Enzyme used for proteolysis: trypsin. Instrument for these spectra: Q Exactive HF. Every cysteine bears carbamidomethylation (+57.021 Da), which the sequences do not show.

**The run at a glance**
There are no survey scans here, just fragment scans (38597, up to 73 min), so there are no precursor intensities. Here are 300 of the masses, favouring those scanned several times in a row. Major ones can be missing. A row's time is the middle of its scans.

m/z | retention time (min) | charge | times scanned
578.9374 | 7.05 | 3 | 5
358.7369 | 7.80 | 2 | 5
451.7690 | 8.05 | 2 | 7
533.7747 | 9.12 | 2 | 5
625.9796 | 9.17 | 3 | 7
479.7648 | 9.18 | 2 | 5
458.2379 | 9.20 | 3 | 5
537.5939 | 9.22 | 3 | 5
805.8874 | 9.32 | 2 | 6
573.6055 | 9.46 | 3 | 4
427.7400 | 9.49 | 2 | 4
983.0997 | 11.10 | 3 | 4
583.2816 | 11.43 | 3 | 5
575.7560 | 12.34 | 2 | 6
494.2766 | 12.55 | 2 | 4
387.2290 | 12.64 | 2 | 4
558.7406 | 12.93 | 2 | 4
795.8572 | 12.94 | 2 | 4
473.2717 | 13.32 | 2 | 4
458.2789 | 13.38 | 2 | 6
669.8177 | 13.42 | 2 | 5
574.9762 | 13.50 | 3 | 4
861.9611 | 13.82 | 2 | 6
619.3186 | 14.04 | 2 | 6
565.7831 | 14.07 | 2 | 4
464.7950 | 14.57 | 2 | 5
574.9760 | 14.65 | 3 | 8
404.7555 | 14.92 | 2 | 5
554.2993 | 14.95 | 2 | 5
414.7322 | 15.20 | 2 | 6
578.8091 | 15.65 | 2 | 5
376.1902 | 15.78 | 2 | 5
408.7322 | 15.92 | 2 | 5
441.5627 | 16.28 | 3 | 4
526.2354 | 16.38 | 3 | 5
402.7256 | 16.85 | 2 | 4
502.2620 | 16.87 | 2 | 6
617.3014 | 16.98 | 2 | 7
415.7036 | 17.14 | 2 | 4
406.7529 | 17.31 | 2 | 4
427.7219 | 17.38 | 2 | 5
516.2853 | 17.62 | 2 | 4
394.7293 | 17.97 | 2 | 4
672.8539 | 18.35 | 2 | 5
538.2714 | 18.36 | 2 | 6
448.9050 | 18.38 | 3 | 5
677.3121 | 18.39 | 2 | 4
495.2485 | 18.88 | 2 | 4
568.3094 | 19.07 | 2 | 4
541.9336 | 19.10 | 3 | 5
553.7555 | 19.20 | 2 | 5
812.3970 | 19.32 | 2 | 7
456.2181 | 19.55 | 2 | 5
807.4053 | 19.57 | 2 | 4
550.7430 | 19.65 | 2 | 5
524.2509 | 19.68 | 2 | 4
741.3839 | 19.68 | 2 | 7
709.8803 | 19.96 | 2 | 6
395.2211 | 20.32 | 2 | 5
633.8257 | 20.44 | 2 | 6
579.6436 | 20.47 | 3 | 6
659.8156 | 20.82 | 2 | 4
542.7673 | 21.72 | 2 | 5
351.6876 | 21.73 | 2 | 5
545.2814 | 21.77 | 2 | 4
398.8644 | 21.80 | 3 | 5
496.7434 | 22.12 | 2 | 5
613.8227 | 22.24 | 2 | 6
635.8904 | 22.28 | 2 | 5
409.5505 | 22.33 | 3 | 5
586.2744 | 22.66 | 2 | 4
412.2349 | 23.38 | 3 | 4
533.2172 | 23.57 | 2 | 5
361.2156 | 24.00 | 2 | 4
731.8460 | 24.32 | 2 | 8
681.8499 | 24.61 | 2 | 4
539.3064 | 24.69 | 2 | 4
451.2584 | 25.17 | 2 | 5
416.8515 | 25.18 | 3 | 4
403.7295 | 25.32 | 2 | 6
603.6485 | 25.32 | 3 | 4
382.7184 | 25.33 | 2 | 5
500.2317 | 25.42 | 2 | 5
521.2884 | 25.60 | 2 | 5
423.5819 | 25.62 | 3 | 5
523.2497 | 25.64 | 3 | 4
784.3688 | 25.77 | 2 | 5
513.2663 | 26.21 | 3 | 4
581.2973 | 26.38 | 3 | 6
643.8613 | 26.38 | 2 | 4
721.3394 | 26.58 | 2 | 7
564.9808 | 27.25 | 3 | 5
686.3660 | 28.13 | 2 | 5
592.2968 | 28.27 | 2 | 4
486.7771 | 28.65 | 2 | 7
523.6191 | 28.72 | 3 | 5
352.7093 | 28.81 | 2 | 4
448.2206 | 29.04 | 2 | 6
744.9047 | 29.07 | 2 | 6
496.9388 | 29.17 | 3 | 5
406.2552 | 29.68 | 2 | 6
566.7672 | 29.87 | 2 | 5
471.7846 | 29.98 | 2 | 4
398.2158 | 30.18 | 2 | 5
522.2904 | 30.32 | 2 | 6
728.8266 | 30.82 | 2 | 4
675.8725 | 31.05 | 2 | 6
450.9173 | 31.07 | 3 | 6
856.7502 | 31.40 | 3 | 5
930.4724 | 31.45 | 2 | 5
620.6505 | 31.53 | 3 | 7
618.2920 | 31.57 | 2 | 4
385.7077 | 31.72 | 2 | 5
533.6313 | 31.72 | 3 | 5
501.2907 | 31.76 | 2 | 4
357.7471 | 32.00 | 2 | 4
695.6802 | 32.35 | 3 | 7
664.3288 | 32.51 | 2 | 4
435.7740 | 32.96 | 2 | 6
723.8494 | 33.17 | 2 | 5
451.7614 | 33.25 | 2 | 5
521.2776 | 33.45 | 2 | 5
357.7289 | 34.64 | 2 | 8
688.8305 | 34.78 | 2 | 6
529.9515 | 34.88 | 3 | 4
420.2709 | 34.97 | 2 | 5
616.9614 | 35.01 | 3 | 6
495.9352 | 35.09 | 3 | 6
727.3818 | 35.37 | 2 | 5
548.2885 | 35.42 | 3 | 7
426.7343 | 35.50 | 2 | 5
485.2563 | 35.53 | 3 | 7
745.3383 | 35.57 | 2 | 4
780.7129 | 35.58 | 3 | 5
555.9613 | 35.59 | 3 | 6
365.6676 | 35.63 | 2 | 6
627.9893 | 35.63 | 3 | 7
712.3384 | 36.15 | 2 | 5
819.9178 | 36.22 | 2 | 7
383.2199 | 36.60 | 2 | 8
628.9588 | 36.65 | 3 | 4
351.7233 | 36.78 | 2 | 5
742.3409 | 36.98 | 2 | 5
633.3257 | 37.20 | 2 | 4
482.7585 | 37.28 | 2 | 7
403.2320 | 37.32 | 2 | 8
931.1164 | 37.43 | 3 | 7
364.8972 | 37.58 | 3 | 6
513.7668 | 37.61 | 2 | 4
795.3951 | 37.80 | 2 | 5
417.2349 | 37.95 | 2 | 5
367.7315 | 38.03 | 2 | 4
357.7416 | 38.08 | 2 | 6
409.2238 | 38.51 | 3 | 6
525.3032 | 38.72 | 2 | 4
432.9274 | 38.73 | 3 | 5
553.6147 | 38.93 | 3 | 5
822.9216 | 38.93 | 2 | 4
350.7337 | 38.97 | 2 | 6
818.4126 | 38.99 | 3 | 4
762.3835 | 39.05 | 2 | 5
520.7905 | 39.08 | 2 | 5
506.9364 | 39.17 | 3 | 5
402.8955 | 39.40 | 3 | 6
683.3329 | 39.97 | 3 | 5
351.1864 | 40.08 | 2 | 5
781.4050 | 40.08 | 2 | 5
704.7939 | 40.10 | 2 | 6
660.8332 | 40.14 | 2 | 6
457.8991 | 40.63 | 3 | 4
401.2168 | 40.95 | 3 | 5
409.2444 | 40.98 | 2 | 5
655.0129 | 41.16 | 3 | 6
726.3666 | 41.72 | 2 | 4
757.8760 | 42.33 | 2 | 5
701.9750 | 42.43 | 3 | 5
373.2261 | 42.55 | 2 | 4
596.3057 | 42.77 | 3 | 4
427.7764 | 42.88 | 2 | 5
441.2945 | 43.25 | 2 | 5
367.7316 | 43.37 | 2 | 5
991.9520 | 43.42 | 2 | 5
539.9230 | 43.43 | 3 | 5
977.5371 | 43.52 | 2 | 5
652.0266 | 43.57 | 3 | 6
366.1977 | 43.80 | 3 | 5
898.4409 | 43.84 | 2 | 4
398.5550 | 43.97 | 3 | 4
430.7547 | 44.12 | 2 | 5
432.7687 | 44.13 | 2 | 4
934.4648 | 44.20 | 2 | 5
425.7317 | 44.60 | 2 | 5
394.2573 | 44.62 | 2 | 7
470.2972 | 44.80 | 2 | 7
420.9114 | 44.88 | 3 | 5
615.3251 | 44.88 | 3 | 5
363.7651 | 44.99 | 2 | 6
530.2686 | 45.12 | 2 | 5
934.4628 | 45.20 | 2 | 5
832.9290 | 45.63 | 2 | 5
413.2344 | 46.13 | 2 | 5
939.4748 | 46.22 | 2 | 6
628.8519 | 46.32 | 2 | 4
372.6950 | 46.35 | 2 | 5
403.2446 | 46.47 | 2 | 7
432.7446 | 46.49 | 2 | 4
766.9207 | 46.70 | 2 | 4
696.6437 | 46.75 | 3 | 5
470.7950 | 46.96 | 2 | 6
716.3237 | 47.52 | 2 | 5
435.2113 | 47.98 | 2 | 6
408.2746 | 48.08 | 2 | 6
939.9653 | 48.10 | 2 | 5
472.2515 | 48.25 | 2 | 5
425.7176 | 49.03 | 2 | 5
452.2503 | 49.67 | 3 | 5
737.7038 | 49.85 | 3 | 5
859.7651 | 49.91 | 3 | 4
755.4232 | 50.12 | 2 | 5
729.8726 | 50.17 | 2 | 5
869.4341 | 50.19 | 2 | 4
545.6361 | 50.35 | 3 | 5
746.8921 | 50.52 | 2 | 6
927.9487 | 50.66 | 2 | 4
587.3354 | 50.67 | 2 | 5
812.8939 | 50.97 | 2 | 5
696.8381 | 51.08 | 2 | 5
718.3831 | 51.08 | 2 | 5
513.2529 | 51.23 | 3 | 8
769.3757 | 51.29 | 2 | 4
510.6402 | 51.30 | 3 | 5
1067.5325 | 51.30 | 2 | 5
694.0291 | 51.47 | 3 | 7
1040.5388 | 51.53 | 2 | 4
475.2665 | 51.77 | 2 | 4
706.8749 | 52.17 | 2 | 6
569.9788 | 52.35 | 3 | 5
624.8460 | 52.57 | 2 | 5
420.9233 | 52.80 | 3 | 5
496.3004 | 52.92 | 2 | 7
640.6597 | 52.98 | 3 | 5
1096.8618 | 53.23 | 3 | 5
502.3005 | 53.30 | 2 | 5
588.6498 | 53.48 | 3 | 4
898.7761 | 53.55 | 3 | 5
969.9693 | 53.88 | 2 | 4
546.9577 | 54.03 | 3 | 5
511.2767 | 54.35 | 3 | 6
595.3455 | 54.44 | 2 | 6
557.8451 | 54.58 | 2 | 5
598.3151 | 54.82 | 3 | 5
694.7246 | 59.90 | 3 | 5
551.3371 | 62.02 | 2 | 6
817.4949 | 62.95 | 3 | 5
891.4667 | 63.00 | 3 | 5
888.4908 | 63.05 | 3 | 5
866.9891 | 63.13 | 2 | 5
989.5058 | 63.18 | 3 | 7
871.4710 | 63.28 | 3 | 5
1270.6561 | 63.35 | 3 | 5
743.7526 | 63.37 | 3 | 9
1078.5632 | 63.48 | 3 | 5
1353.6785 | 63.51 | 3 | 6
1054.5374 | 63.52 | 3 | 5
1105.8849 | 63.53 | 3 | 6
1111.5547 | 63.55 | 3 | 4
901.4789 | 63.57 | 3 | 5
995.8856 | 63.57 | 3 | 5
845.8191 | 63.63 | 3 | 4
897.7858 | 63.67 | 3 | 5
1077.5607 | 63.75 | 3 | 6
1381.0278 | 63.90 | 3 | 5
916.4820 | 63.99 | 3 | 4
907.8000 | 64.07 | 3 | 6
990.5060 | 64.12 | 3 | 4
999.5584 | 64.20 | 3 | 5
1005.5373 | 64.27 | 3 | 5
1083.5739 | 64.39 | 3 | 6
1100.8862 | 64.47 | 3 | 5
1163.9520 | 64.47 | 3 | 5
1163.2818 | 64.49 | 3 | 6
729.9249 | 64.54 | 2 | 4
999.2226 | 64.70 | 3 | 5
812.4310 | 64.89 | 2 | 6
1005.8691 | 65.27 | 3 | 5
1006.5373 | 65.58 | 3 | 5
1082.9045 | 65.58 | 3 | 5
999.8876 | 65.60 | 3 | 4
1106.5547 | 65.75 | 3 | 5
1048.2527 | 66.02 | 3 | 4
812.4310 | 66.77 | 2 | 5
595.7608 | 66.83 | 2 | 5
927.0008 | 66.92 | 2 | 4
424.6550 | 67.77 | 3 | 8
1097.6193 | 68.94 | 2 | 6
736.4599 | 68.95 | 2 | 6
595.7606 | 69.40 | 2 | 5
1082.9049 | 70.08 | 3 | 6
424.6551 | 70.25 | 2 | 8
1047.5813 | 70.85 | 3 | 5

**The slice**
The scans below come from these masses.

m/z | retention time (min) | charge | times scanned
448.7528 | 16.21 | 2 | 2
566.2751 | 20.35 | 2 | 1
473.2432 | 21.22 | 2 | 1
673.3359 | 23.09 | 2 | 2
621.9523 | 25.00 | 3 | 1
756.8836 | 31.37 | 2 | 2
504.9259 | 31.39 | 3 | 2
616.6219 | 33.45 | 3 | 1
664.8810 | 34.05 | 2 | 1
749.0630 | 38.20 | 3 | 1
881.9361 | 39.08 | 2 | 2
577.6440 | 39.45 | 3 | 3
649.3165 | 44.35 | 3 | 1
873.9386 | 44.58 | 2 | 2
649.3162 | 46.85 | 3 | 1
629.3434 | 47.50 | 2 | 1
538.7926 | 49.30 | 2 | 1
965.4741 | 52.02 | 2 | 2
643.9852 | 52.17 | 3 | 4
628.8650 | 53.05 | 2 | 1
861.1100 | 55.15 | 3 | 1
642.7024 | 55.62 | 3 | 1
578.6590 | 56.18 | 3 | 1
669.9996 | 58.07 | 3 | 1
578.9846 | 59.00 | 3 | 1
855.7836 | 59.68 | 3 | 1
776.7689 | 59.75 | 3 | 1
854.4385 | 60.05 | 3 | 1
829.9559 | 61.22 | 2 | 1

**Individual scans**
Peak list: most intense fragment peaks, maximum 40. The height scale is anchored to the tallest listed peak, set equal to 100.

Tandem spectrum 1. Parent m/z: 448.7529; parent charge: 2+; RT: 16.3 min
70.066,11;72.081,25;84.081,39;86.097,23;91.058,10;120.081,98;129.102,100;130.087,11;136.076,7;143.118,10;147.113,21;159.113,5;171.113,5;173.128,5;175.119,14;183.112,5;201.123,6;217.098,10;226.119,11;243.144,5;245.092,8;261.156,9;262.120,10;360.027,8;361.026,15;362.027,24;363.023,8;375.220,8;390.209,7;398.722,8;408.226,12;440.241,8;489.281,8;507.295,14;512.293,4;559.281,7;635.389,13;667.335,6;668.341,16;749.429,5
Putative peptide: FNKVFNK
Assignment confidence: secure
Fragment annotation:
y1 147.11
y2 261.16
y3 408.23
y4 507.30
y5 635.39
y6 749.43
y6(2+) 375.22
b2 262.12
b3 390.21
b4 489.28
y1-H2O 129.10
y1-NH3 130.09
y2-H2O 243.14
b2-NH3 245.09
p-NH3(2+) 440.24
immonium V 72.08
immonium K-NH3 84.08
immonium F 120.08

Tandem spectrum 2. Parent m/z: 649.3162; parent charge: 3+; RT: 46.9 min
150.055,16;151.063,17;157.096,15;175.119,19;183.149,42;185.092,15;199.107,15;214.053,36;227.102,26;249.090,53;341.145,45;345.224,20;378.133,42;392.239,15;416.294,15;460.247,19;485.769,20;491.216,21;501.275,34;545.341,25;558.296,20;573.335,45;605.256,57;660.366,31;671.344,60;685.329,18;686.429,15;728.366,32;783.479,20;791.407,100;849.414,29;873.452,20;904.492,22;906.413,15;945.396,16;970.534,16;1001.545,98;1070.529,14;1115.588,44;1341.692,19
Putative peptide: TM[+15.9949]EINPENPIMDELRK
Assignment confidence: secure
Fragment annotation:
y3 416.29
y4 545.34
y5 660.37
y6 791.41
y7 904.49
y8 1001.55
y8(2+) 501.28
y9 1115.59
y9(2+) 558.30
y11 1341.69
y11(2+) 671.34
y12(2+) 728.37
b2 249.09
b3 378.13
b4 491.22
b5 605.26
b8 945.40
b2-CH4SO 185.09
PE-CO internal 199.11
PE internal 227.10
NPE internal 341.15

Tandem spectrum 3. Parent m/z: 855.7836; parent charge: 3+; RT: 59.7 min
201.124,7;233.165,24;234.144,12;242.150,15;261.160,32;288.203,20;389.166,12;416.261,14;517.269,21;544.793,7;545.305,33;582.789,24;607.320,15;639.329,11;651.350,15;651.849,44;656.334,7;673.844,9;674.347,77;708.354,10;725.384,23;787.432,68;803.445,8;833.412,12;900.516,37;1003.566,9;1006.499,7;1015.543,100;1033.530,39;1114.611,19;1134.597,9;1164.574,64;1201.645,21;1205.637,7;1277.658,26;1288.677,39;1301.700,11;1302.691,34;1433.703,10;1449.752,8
Putative peptide: IQVEHPVTEMISSVDLIEEQIR
Assignment confidence: probable
Fragment annotation:
y2 288.20
y3 416.26
y4 545.31
y5 674.35
y6 787.43
y7 900.52
y8 1015.54
y9 1114.61
y10 1201.65
y11 1288.68
b2 242.15
b5 607.32
b7 803.45
b9 1033.53
b9(2+) 517.27
b10 1164.57
b10(2+) 582.79
b11 1277.66
b11(2+) 639.33
b15(2+) 833.41
y5-H2O 656.33
b12-H2O(2+) 673.84
b13-H2O 1433.70
VT internal 201.12
SSVD internal 389.17

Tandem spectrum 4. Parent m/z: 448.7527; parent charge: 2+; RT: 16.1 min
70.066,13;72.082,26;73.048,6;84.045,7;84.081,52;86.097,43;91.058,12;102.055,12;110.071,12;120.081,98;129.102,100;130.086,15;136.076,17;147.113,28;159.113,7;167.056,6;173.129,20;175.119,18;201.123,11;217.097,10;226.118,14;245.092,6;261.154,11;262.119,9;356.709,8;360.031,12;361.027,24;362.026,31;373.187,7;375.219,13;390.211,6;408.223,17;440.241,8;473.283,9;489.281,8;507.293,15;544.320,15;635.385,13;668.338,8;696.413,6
The same precursor as scan 1 and at about the same time. Recurring here: scan 1's b3, b4, y1, y2, y3, y4, y5 and y6(2+).
Putative peptide: FNKVFNK
Assignment confidence: secure
Fragment annotation:
y1 147.11
y2 261.15
y3 408.22
y4 507.29
y5 635.39
y6(2+) 375.22
b2 262.12
b3 390.21
b4 489.28
y1-H2O 129.10
y1-NH3 130.09
b2-NH3 245.09
b3-NH3 373.19
p-NH3(2+) 440.24
immonium V 72.08
immonium K-NH3 84.08
immonium F 120.08

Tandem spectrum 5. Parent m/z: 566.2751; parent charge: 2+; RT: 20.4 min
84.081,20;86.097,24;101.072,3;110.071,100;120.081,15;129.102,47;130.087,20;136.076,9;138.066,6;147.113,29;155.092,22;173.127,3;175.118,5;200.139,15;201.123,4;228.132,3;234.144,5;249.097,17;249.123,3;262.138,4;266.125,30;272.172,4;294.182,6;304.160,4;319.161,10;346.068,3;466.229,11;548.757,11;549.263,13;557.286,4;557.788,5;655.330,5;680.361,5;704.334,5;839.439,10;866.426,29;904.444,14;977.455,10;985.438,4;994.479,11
Putative peptide: HQGEITFGDK
Assignment confidence: secure
Fragment annotation:
y1 147.11
y2 262.14
y3 319.16
y4 466.23
y6 680.36
y8 866.43
y9 994.48
b2 266.13
b9 985.44
y1-H2O 129.10
y1-NH3 130.09
y5-H2O 549.26
y9-NH3 977.46
b2-NH3 249.10
TF internal 249.12
immonium K-NH3 84.08
immonium L/I 86.10
immonium Q 101.07
immonium H 110.07
immonium F 120.08

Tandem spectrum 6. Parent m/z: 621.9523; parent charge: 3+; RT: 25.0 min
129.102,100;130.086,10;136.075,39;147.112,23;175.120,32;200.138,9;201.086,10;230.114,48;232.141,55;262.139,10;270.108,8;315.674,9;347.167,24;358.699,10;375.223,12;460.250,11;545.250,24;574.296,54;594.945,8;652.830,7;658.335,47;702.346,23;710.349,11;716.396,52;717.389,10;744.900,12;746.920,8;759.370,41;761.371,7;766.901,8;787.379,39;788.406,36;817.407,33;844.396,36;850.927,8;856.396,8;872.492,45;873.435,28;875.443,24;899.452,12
Putative peptide: AMRDAIEGM[+15.9949]NGQNLDGR
Assignment confidence: secure
Fragment annotation:
y1 175.12
y2 232.14
y3 347.17
y4 460.25
y5 574.30
y6 702.35
y7 759.37
y8 873.44
b5 545.25
b6 658.34
b7 787.38
b8 844.40
y8-NH3 856.40

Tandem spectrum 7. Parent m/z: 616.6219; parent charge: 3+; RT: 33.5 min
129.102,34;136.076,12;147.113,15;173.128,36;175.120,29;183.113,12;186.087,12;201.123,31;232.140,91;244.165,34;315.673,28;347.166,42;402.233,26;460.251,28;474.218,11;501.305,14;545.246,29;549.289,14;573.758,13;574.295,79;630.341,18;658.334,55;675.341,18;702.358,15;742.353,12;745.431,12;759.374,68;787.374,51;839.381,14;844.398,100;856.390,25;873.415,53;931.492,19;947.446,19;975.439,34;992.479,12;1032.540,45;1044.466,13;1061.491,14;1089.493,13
Compared with scan 6, the neutral mass is about 15.99 Da lighter. Recurring here: that scan's y1, y2, y3, y4, y5, y6, y7 and y8.
Putative peptide: AMRDAIEGMNGQNLDGR
Assignment confidence: secure
Fragment annotation:
y1 175.12
y2 232.14
y3 347.17
y4 460.25
y5 574.30
y6 702.36
y7 759.37
y8 873.42
y10 1061.49
b4 474.22
b5 545.25
b6 658.33
b7 787.37
b8 844.40
b9 975.44
b10 1089.49
b11(2+) 573.76
y7-NH3 742.35
y8-NH3 856.39
y10-NH3 1044.47
a6 630.34
a9 947.45
GQ internal 186.09

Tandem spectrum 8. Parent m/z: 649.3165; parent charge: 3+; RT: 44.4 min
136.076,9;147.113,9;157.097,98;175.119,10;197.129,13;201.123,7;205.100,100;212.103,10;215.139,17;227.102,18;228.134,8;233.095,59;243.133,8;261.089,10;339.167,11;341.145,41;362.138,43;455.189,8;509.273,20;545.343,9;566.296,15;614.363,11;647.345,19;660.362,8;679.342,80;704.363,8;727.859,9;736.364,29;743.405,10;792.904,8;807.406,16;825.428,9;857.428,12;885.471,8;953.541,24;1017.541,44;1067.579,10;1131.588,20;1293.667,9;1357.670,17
Putative peptide: TMEINPENPIM[+15.9949]DELRK
Assignment confidence: secure
Fragment annotation:
y1 147.11
y4 545.34
y5 660.36
y6 807.41
y8 1017.54
y8(2+) 509.27
y9 1131.59
y9(2+) 566.30
y11 1357.67
y11(2+) 679.34
y12(2+) 736.36
y13(2+) 792.90
y14(2+) 857.43
b2 233.10
b3 362.14
y6-CH4SO 743.41
y8-CH4SO 953.54
y9-CH4SO 1067.58
y11-CH4SO(2+) 647.35
y12-CH4SO(2+) 704.36
y14-CH4SO(2+) 825.43
a2 205.10
NP internal 212.10
EI-CO internal 215.14
PE internal 227.10
IN internal 228.13
EI internal 243.13
ME internal 261.09
NPE internal 341.15
NPEN internal 455.19

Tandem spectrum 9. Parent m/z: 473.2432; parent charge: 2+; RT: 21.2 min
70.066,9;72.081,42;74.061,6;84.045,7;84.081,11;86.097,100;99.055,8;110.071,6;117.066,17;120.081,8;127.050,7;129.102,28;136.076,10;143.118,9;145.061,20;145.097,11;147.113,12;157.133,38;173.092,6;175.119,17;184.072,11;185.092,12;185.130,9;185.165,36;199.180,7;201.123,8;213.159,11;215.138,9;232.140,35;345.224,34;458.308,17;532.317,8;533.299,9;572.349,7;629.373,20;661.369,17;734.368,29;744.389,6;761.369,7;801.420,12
Putative peptide: GSGDGNIIGR
Assignment confidence: secure
Fragment annotation:
y1 175.12
y2 232.14
y3 345.22
y4 458.31
y5 572.35
y6 629.37
y8 801.42
b2 145.06
b2-H2O 127.05
b3-H2O 184.07
a2 117.07
immonium L/I 86.10

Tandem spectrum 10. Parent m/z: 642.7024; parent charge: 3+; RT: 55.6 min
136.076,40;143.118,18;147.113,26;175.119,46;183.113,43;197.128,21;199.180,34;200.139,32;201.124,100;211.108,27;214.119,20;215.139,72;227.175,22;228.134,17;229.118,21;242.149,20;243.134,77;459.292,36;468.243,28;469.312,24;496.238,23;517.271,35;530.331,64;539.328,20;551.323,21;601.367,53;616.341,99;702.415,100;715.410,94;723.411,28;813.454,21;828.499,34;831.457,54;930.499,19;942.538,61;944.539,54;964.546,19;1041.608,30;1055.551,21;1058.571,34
Putative peptide: unidentified

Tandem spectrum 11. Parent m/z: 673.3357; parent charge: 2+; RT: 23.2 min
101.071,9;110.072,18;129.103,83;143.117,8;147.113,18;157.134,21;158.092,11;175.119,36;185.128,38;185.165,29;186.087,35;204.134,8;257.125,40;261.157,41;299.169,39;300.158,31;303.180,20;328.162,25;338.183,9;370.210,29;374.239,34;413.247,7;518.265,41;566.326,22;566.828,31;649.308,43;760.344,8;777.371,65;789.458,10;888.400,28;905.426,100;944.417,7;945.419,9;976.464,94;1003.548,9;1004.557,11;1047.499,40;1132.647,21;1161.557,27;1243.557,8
Putative peptide: IANAAQQM[+15.9949]ANAAR
Assignment confidence: secure
Fragment annotation:
y1 175.12
y6 649.31
y7 777.37
y8 905.43
y9 976.46
y10 1047.50
y11 1161.56
b2 185.13
b3 299.17
b4 370.21
y1-NH3 158.09
y7-NH3 760.34
y8-NH3 888.40
a2 157.13
AN internal 186.09
QQ internal 257.13
AQQ internal 328.16
immonium Q 101.07

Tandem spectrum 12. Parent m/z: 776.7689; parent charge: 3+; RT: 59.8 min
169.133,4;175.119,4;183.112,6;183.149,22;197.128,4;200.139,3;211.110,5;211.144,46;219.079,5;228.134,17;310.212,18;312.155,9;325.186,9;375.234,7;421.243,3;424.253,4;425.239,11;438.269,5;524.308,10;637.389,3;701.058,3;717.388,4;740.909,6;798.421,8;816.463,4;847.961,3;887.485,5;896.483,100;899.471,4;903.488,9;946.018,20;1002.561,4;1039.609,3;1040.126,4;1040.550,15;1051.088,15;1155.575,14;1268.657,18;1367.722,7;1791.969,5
Putative peptide: INPLVPVDLVIDHSVQVDVTR
Assignment confidence: secure
Fragment annotation:
y1 175.12
y3 375.23
y6 717.39
y7 816.46
y8 903.49
y9 1040.55
y10 1155.58
y11 1268.66
y12 1367.72
y13(2+) 740.91
y14(2+) 798.42
y15(2+) 847.96
y16 1791.97
y16(2+) 896.48
y17(2+) 946.02
y18(2+) 1002.56
y19(2+) 1051.09
y19(3+) 701.06
b2 228.13
b3 325.19
b4 438.27
y16-H2O(2+) 887.49
b2-NH3 211.11
b4-NH3 421.24
a2 200.14
VP-CO internal 169.13
PL-CO internal 183.15
VP internal 197.13
PL internal 211.14
PLV internal 310.21
PVD internal 312.16
NPLV internal 424.25
PVDL internal 425.24
PVDLV internal 524.31
PVDLVI internal 637.39

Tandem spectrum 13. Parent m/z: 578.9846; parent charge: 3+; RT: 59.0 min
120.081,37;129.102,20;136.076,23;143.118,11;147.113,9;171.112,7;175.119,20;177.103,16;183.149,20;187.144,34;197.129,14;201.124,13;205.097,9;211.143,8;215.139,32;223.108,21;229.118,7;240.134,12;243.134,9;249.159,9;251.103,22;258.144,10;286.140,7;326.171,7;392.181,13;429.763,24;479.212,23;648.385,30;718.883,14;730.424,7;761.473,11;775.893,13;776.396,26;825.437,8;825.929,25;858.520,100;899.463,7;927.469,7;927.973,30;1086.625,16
Putative peptide: N[+0.9840]GISYIDIPITFRPK
Assignment confidence: probable
Fragment annotation:
y1 147.11
y5 648.39
y6 761.47
y7 858.52
y7(2+) 429.76
y9 1086.63
b3 286.14
y1-H2O 129.10
a3 258.14
DIP internal 326.17
YID internal 392.18
SYID internal 479.21
immonium F 120.08
immonium Y 136.08

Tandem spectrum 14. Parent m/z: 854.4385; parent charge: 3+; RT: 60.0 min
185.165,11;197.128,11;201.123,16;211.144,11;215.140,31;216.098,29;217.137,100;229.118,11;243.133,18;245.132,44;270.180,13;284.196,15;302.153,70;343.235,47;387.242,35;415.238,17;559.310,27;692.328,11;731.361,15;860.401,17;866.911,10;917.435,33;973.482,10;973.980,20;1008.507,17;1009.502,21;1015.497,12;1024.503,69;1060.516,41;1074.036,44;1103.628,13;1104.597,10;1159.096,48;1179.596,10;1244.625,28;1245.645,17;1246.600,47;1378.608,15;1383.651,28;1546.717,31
Putative peptide: LLGIVTQ[+0.9840]TSVYHWSIEGDSEPVK as its M+2 isotope
Assignment confidence: uncertain
Lower-ranked matches: LLGIVTQTSVYHWSIEGDSEPVK as its M+3 isotope - outside chance; LLGLVTQTSVYHWSIEGDSEPVK as its M+3 isotope - outside chance
Fragment annotation (top candidate):
y3 343.24
y5 559.31
y7 731.36
y8 860.40
y9 973.48
y10 1060.52
y11 1246.60
y12 1383.65
y12(2+) 692.33
y13 1546.72
y15(2+) 866.91
y16(2+) 917.44
b3 284.20
GIV internal 270.18

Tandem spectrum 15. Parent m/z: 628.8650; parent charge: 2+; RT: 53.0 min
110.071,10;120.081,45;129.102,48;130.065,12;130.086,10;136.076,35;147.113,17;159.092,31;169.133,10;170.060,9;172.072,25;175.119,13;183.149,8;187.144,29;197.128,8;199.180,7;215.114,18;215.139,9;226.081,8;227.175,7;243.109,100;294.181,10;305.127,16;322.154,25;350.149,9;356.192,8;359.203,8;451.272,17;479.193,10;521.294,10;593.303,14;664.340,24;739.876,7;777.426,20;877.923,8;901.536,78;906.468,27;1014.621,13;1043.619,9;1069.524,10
Putative peptide: NGALPGIISLSSK
Assignment confidence: probable
Fragment annotation:
y1 147.11
y5 521.29
y9 901.54
y9(2+) 451.27
y10 1014.62
b2 172.07
b3 243.11
b4 356.19
y1-H2O 129.10
y1-NH3 130.09
b3-NH3 226.08
a3 215.11

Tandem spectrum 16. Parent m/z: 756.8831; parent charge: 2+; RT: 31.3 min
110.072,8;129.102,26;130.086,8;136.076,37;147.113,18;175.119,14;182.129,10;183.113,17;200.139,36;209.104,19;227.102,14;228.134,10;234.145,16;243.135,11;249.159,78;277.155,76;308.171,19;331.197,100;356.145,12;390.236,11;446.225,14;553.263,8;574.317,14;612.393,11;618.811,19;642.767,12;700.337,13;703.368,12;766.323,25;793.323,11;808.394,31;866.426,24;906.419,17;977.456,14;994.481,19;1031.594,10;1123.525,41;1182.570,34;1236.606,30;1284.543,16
Putative peptide: LYIEQYEKDPSK
Assignment confidence: secure
Fragment annotation:
y1 147.11
y2 234.15
y3 331.20
y4 446.23
y5 574.32
y6 703.37
y7 866.43
y8 994.48
y9 1123.53
y10 1236.61
y10(2+) 618.81
y11(2+) 700.34
b2 277.16
b3 390.24
b9 1182.57
y1-H2O 129.10
y1-NH3 130.09
y8-NH3 977.46
y9-H2O(2+) 553.26
a2 249.16
IE internal 243.14
immonium Y 136.08

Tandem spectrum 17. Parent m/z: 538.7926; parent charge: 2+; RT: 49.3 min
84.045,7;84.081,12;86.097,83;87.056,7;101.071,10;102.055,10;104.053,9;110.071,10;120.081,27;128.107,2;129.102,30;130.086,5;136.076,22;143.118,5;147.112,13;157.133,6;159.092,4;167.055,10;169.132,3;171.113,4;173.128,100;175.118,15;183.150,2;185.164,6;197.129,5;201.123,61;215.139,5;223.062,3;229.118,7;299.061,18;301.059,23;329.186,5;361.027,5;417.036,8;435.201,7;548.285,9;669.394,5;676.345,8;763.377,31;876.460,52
Putative peptide: TVLSQLMER
Assignment confidence: secure
Fragment annotation:
y1 175.12
y3 435.20
y4 548.29
y5 676.35
y6 763.38
y7 876.46
b2 201.12
a2 173.13
immonium E-H2O 84.05
immonium L/I 86.10
immonium Q 101.07
immonium E 102.06
immonium M 104.05

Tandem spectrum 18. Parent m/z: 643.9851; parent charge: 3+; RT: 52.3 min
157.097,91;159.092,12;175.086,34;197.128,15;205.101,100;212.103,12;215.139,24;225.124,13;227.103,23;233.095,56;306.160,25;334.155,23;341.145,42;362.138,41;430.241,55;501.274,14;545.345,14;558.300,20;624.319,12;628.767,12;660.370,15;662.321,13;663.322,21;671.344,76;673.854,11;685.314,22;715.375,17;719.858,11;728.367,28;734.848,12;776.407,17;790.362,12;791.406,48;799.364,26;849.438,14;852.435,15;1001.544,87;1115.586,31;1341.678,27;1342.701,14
Relative to scan 2, this peptide measures about 15.99 Da lighter. Recurring here: scan 2's y6, y8, y8(2+), y9, y9(2+), y11, y11(2+) and y12(2+). Moved by the same mass: scan 2's b2 to 233.10, b3 to 362.14.
Putative peptide: TMEINPENPIMDELRK
Assignment confidence: secure
Fragment annotation:
y4 545.35
y5 660.37
y6 791.41
y8 1001.54
y8(2+) 501.27
y9 1115.59
y9(2+) 558.30
y11 1341.68
y11(2+) 671.34
y12(2+) 728.37
y14(2+) 849.44
b2 233.10
b3 362.14
y12-NH3(2+) 719.86
a2 205.10
NP internal 212.10
PE internal 227.10
NPE internal 341.15

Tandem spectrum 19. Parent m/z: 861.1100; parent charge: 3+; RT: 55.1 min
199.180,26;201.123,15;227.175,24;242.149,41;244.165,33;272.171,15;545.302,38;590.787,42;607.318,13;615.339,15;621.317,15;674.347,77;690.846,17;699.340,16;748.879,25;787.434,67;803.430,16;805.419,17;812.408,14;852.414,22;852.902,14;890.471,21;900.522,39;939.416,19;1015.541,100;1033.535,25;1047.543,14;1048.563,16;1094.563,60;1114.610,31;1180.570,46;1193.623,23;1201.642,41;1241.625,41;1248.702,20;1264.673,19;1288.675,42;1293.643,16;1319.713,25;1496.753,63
Against scan 3, this peptide measures about 15.98 Da heavier. Recurring here: scan 3's y4, y5, y6, y7, y8, y9, y10 and y11. Moved by the same mass, divided by the ion's charge: scan 3's b10 to 1180.57, b10(2+) to 590.79, b11 to 1293.64.
Putative peptide: IQVEHPVTEM[+15.9949]ISSVDLIEEQIR
Assignment confidence: secure
Fragment annotation:
y4 545.30
y5 674.35
y6 787.43
y7 900.52
y8 1015.54
y9 1114.61
y10 1201.64
y11 1288.68
b2 242.15
b5 607.32
b7 803.43
b9 1033.54
b10 1180.57
b10(2+) 590.79
b11 1293.64
b12(2+) 690.85
y18-H2O(2+) 1047.54
LI-CO internal 199.18
VT internal 201.12
LI internal 227.18

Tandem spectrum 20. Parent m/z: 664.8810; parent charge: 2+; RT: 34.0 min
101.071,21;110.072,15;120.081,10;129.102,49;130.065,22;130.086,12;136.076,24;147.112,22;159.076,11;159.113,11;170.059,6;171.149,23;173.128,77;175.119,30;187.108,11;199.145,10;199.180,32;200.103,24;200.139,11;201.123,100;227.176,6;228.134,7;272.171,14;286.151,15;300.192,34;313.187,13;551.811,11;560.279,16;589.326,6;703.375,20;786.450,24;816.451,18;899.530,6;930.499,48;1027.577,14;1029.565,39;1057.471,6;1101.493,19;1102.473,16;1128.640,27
Putative peptide: TVVVNLNQGSAVK
Assignment confidence: secure
Fragment annotation:
y1 147.11
y6 589.33
y7 703.38
y8 816.45
y9 930.50
y10 1029.57
y11 1128.64
b2 201.12
b3 300.19
y1-H2O 129.10
y1-NH3 130.09
a2 173.13
SA internal 159.08
VV-CO internal 171.15
VV internal 199.15
NL-CO internal 200.14
NL internal 228.13
VVN internal 313.19
immonium Q 101.07

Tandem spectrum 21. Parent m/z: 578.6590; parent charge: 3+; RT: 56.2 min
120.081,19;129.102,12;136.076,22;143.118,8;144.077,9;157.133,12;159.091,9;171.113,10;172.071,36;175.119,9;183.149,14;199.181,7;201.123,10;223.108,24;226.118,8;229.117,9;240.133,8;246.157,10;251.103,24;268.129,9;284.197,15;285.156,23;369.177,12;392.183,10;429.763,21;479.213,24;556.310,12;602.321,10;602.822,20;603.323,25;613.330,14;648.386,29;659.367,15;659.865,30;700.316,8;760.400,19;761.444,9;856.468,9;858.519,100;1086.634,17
Against scan 13, this peptide measures about 0.98 Da lighter. Shared peaks include scan 13's y5, y7, y7(2+) and y9. Shifted by that mass: that scan's b3 to 285.16.
Putative peptide: NGISYIDIPITFRPK
Assignment confidence: probable
Fragment annotation:
y5 648.39
y7 858.52
y7(2+) 429.76
y9 1086.63
b2 172.07
b3 285.16
y1-H2O 129.10
b3-NH3 268.13
a2 144.08
GI-CO internal 143.12
GI internal 171.11
IS internal 201.12
SY-CO internal 223.11
ID internal 229.12
SY internal 251.10
YID internal 392.18
SYID internal 479.21
immonium F 120.08
immonium Y 136.08

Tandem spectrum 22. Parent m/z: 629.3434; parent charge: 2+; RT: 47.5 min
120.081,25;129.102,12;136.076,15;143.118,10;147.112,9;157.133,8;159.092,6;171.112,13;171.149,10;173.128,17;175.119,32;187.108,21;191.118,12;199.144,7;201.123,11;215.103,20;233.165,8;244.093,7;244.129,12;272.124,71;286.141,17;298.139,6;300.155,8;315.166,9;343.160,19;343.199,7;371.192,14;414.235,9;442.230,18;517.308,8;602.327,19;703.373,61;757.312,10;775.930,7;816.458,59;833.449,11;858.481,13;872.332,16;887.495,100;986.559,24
Putative peptide: GDVIAVTNALER
Assignment confidence: favoured
Fragment annotation:
y1 175.12
y5 602.33
y6 703.37
y9 986.56
b3 272.12
a3 244.13
VTN internal 315.17

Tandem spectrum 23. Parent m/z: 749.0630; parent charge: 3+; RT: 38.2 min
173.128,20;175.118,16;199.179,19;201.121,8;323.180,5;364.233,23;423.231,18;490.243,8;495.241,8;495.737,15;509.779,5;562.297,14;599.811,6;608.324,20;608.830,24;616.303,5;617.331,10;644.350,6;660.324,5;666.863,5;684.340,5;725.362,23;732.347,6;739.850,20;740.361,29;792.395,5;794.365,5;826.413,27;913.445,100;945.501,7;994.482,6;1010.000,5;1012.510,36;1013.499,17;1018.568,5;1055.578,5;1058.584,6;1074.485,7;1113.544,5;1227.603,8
Putative peptide: IIHGKPSGIDNTVSTYGNMIK
Assignment confidence: probable
Fragment annotation:
y5 562.30
y6 725.36
y7 826.41
y8 913.45
y9 1012.51
y10 1113.54
y11 1227.60
y19(2+) 1010.00
b3 364.23
b10 1018.57
b10(2+) 509.78
b12(2+) 617.33
b13(2+) 666.86
b12-H2O(2+) 608.32
b12-NH3(2+) 608.83
a2 199.18
TV-CO internal 173.13
TV internal 201.12
HGK internal 323.18

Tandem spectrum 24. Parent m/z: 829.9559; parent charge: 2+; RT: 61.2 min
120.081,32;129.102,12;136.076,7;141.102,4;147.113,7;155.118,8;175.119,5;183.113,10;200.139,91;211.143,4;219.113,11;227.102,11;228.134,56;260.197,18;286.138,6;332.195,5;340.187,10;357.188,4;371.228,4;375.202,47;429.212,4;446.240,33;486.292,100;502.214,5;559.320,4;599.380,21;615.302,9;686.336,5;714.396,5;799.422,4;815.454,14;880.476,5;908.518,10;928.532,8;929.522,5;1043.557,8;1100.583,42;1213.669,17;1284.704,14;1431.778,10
Putative peptide: NIFAIGDITDIPELK
Assignment confidence: uncertain
Lower-ranked matches: NIFAIGDITDIPEIK - uncertain
These differ only by I and L, which have the same mass.
Fragment annotation (top candidate):
y1 147.11
y2 260.20
y4 486.29
y5 599.38
y7 815.45
y8 928.53
y9 1043.56
y10 1100.58
y11 1213.67
y12 1284.70
y13 1431.78
b2 228.13
b3 375.20
b4 446.24
b5 559.32
y1-H2O 129.10
y3-H2O 371.23
b4-NH3 429.21
a2 200.14
IP internal 211.14
FA internal 219.11
PE internal 227.10
IGD internal 286.14
IFA internal 332.20
IPE internal 340.19
immonium F 120.08

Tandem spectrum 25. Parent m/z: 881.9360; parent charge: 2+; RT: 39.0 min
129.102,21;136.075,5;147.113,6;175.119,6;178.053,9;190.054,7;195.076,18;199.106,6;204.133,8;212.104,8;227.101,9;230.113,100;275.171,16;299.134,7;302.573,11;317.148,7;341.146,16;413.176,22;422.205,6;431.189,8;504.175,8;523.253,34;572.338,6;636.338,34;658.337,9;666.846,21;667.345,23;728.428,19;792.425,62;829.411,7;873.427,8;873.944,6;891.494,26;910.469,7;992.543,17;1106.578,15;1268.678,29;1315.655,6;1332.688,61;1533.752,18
Putative peptide: TQSNPENTVGVLTM[+15.9949]AGK
Assignment confidence: secure
Fragment annotation:
y1 147.11
y2 204.13
y3 275.17
y4 422.21
y5 523.25
y6 636.34
y8 792.43
y9 891.49
y10 992.54
y11 1106.58
y13 1332.69
y13(2+) 666.85
y15 1533.75
b2 230.11
b3 317.15
b4 431.19
y1-H2O 129.10
y6-CH4SO 572.34
y8-CH4SO 728.43
y13-CH4SO 1268.68
y13-NH3 1315.66
y13-NH3(2+) 658.34
b2-H2O 212.10
b3-H2O 299.13
b4-H2O 413.18
p-NH3(2+) 873.43
PE-CO internal 199.11
PE internal 227.10
NPE internal 341.15
y13(2+)+i 667.35

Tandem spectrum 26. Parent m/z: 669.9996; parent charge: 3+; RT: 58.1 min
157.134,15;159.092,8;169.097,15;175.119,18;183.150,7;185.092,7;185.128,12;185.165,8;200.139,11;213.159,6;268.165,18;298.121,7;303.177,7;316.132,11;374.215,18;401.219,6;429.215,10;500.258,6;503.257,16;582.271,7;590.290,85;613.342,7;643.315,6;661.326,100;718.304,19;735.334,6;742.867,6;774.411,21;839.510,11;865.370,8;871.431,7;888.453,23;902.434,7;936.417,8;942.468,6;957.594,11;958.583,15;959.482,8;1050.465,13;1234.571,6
Putative peptide: IAPSMLSSDFANLASEAQR
Assignment confidence: secure
Fragment annotation:
y1 175.12
y2 303.18
y3 374.22
y4 503.26
y5 590.29
y6 661.33
y7 774.41
y8 888.45
y9 959.48
b2 185.13
b5 500.26
b6 613.34
b9 902.43
b12 1234.57
y6-H2O 643.32
y8-NH3 871.43
y9-NH3 942.47
a2 157.13
AP internal 169.10
PS internal 185.09
PSM-H2O internal 298.12
PSM internal 316.13
PSML internal 429.22

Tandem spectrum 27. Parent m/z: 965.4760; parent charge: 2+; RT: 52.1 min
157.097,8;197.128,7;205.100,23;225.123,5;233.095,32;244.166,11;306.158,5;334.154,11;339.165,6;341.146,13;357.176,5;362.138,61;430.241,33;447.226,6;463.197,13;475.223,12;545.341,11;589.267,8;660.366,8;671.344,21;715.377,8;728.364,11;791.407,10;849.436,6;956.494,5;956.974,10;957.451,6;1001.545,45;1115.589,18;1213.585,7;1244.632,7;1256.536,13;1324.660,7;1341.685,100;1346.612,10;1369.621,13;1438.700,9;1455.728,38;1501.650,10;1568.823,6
The same neutral mass as scan 18, in a different charge state and at about the same time. The peaks in common include scan 18's y5, y6, y8, y9, y11, y11(2+), y12(2+) and y14(2+).
Putative peptide: TMEINPENPIMDELRK
Assignment confidence: secure
Fragment annotation:
y4 545.34
y5 660.37
y6 791.41
y8 1001.55
y9 1115.59
y10 1244.63
y11 1341.69
y11(2+) 671.34
y12 1455.73
y12(2+) 728.36
y13 1568.82
y14(2+) 849.44
b2 233.10
b3 362.14
b4 475.22
b5 589.27
y11-NH3 1324.66
y12-NH3 1438.70
a2 205.10
a4 447.23
EIN-H2O internal 339.17
NPE internal 341.15
EIN internal 357.18

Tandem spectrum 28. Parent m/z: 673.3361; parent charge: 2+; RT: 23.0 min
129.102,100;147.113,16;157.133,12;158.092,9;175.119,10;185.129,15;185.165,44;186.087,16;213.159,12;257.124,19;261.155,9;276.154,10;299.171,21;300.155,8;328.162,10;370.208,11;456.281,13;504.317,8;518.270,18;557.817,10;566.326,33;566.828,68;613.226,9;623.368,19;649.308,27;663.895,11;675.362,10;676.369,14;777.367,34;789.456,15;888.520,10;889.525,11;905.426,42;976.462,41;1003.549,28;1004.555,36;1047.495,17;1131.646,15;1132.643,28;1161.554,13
The same precursor as scan 11 and at about the same time. Recurring here: that scan's b3, b4, y1, y6, y7, y8, y9 and y10.
Putative peptide: IANAAQQM[+15.9949]ANAAR
Assignment confidence: secure
Fragment annotation:
y1 175.12
y6 649.31
y7 777.37
y8 905.43
y9 976.46
y10 1047.50
b2 185.13
b3 299.17
b4 370.21
y1-NH3 158.09
a2 157.13
ANA internal 257.12
AQQ internal 328.16

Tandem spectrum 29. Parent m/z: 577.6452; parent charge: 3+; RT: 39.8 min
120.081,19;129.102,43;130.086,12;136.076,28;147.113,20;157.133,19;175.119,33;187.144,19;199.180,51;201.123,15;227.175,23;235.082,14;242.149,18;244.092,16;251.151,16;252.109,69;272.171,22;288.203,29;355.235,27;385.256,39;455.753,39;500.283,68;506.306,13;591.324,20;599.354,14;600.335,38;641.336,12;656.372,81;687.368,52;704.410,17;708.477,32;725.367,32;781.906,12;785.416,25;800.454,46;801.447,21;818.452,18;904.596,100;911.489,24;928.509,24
Putative peptide: HIALAVNEELDLHTR
Assignment confidence: favoured
Lower-ranked matches: ISSTNASAAKGVVAAMPR - outside chance
The evidence is split between these peptides.
Fragment annotation (top candidate):
y1 175.12
y5 641.34
b2 251.15
b5 506.31

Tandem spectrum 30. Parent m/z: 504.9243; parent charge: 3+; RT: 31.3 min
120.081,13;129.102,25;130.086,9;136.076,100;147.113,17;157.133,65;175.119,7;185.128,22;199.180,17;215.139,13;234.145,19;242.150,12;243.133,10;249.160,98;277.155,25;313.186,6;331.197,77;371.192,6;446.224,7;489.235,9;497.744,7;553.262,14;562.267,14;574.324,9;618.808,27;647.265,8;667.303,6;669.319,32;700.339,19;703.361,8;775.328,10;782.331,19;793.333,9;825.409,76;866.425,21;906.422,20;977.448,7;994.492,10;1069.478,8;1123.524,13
Same neutral mass as scan 16, in a different charge state and at about the same time. Recurring here: that scan's y4, y5, y6, y7, y8, y9, y10(2+) and y11(2+).
Putative peptide: LYIEQYEKDPSK
Assignment confidence: secure
Fragment annotation:
y1 147.11
y2 234.15
y3 331.20
y4 446.22
y5 574.32
y6 703.36
y7 866.43
y8 994.49
y8(2+) 497.74
y9 1123.52
y9(2+) 562.27
y10(2+) 618.81
y11(2+) 700.34
b2 277.16
y1-H2O 129.10
y1-NH3 130.09
y3-H2O 313.19
y8-NH3 977.45
y8-NH3(2+) 489.24
y9-H2O(2+) 553.26
a2 249.16
IE-CO internal 215.14
IE internal 243.13
IEQ internal 371.19
immonium Y 136.08

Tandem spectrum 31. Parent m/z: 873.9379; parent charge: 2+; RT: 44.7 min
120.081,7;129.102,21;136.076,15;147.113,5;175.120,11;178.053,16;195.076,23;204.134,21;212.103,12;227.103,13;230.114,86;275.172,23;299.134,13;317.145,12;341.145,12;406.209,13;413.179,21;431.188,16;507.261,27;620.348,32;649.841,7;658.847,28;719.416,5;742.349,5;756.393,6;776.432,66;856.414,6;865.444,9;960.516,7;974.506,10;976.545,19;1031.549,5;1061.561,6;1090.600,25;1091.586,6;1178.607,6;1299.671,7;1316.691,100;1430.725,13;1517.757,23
Compared with scan 25, this peptide measures about 16.00 Da lighter. Recurring here: scan 25's b2, b3, b4, y1, y2 and y3. Shifted by that mass: that scan's y4 to 406.21, y5 to 507.26, y6 to 620.35, y8 to 776.43, y10 to 976.55.
Putative peptide: TQSNPENTVGVLTMAGK
Assignment confidence: secure
Fragment annotation:
y1 147.11
y2 204.13
y3 275.17
y4 406.21
y5 507.26
y6 620.35
y7 719.42
y8 776.43
y10 976.55
y11 1090.60
y13 1316.69
y13(2+) 658.85
y14 1430.73
y15 1517.76
b2 230.11
b3 317.15
b4 431.19
y1-H2O 129.10
y13-NH3 1299.67
y13-H2O(2+) 649.84
b2-H2O 212.10
b3-H2O 299.13
b4-H2O 413.18
PE internal 227.10
NPE internal 341.15

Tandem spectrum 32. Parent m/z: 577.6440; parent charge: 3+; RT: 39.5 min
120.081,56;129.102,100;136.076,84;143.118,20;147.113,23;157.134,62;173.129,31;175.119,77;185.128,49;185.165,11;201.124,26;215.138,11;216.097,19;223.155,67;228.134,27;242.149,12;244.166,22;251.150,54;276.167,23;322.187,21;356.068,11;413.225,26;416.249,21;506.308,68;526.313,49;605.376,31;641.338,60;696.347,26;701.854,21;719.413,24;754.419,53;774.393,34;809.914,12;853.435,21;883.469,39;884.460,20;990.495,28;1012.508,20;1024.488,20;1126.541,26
Putative peptide: HIALAVNEELDLHTR
Assignment confidence: secure
Fragment annotation:
y1 175.12
y2 276.17
y3 413.23
y4 526.31
y5 641.34
y6 754.42
y7 883.47
y8 1012.51
y9 1126.54
b2 251.15
b3 322.19
b5 506.31
b6 605.38
b7 719.41
a2 223.16
IA-CO internal 157.13
IA internal 185.13

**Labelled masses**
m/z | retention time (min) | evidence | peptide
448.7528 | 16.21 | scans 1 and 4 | FNKVFNK
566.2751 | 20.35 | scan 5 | HQGEITFGDK
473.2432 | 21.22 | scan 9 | GSGDGNIIGR
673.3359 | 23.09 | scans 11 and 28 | IANAAQQM[+15.9949]ANAAR
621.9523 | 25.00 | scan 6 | AMRDAIEGM[+15.9949]NGQNLDGR
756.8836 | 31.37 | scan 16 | LYIEQYEKDPSK
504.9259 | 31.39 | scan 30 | LYIEQYEKDPSK
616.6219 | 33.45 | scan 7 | AMRDAIEGMNGQNLDGR
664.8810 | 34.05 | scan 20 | TVVVNLNQGSAVK
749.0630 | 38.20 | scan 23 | IIHGKPSGIDNTVSTYGNMIK
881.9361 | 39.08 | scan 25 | TQSNPENTVGVLTM[+15.9949]AGK
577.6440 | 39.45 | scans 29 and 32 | HIALAVNEELDLHTR
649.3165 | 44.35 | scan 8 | TMEINPENPIM[+15.9949]DELRK
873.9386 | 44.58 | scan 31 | TQSNPENTVGVLTMAGK
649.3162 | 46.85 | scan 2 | TM[+15.9949]EINPENPIMDELRK
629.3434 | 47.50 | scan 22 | GDVIAVTNALER (uncertain)
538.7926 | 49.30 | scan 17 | TVLSQLMER
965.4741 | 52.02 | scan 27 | TMEINPENPIMDELRK
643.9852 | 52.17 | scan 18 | TMEINPENPIMDELRK
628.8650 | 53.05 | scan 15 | NGALPGIISLSSK
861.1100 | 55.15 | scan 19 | IQVEHPVTEM[+15.9949]ISSVDLIEEQIR
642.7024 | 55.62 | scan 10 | unlabelled
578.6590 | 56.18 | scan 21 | NGISYIDIPITFRPK
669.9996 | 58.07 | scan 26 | IAPSMLSSDFANLASEAQR
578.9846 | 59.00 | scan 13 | N[+0.9840]GISYIDIPITFRPK
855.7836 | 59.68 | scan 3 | IQVEHPVTEMISSVDLIEEQIR
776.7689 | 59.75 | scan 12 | INPLVPVDLVIDHSVQVDVTR
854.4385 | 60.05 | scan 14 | LLGIVTQ[+0.9840]TSVYHWSIEGDSEPVK as its M+2 isotope (I or L uncertain)
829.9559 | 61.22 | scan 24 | NIFAIGDITDIPELK (I or L uncertain)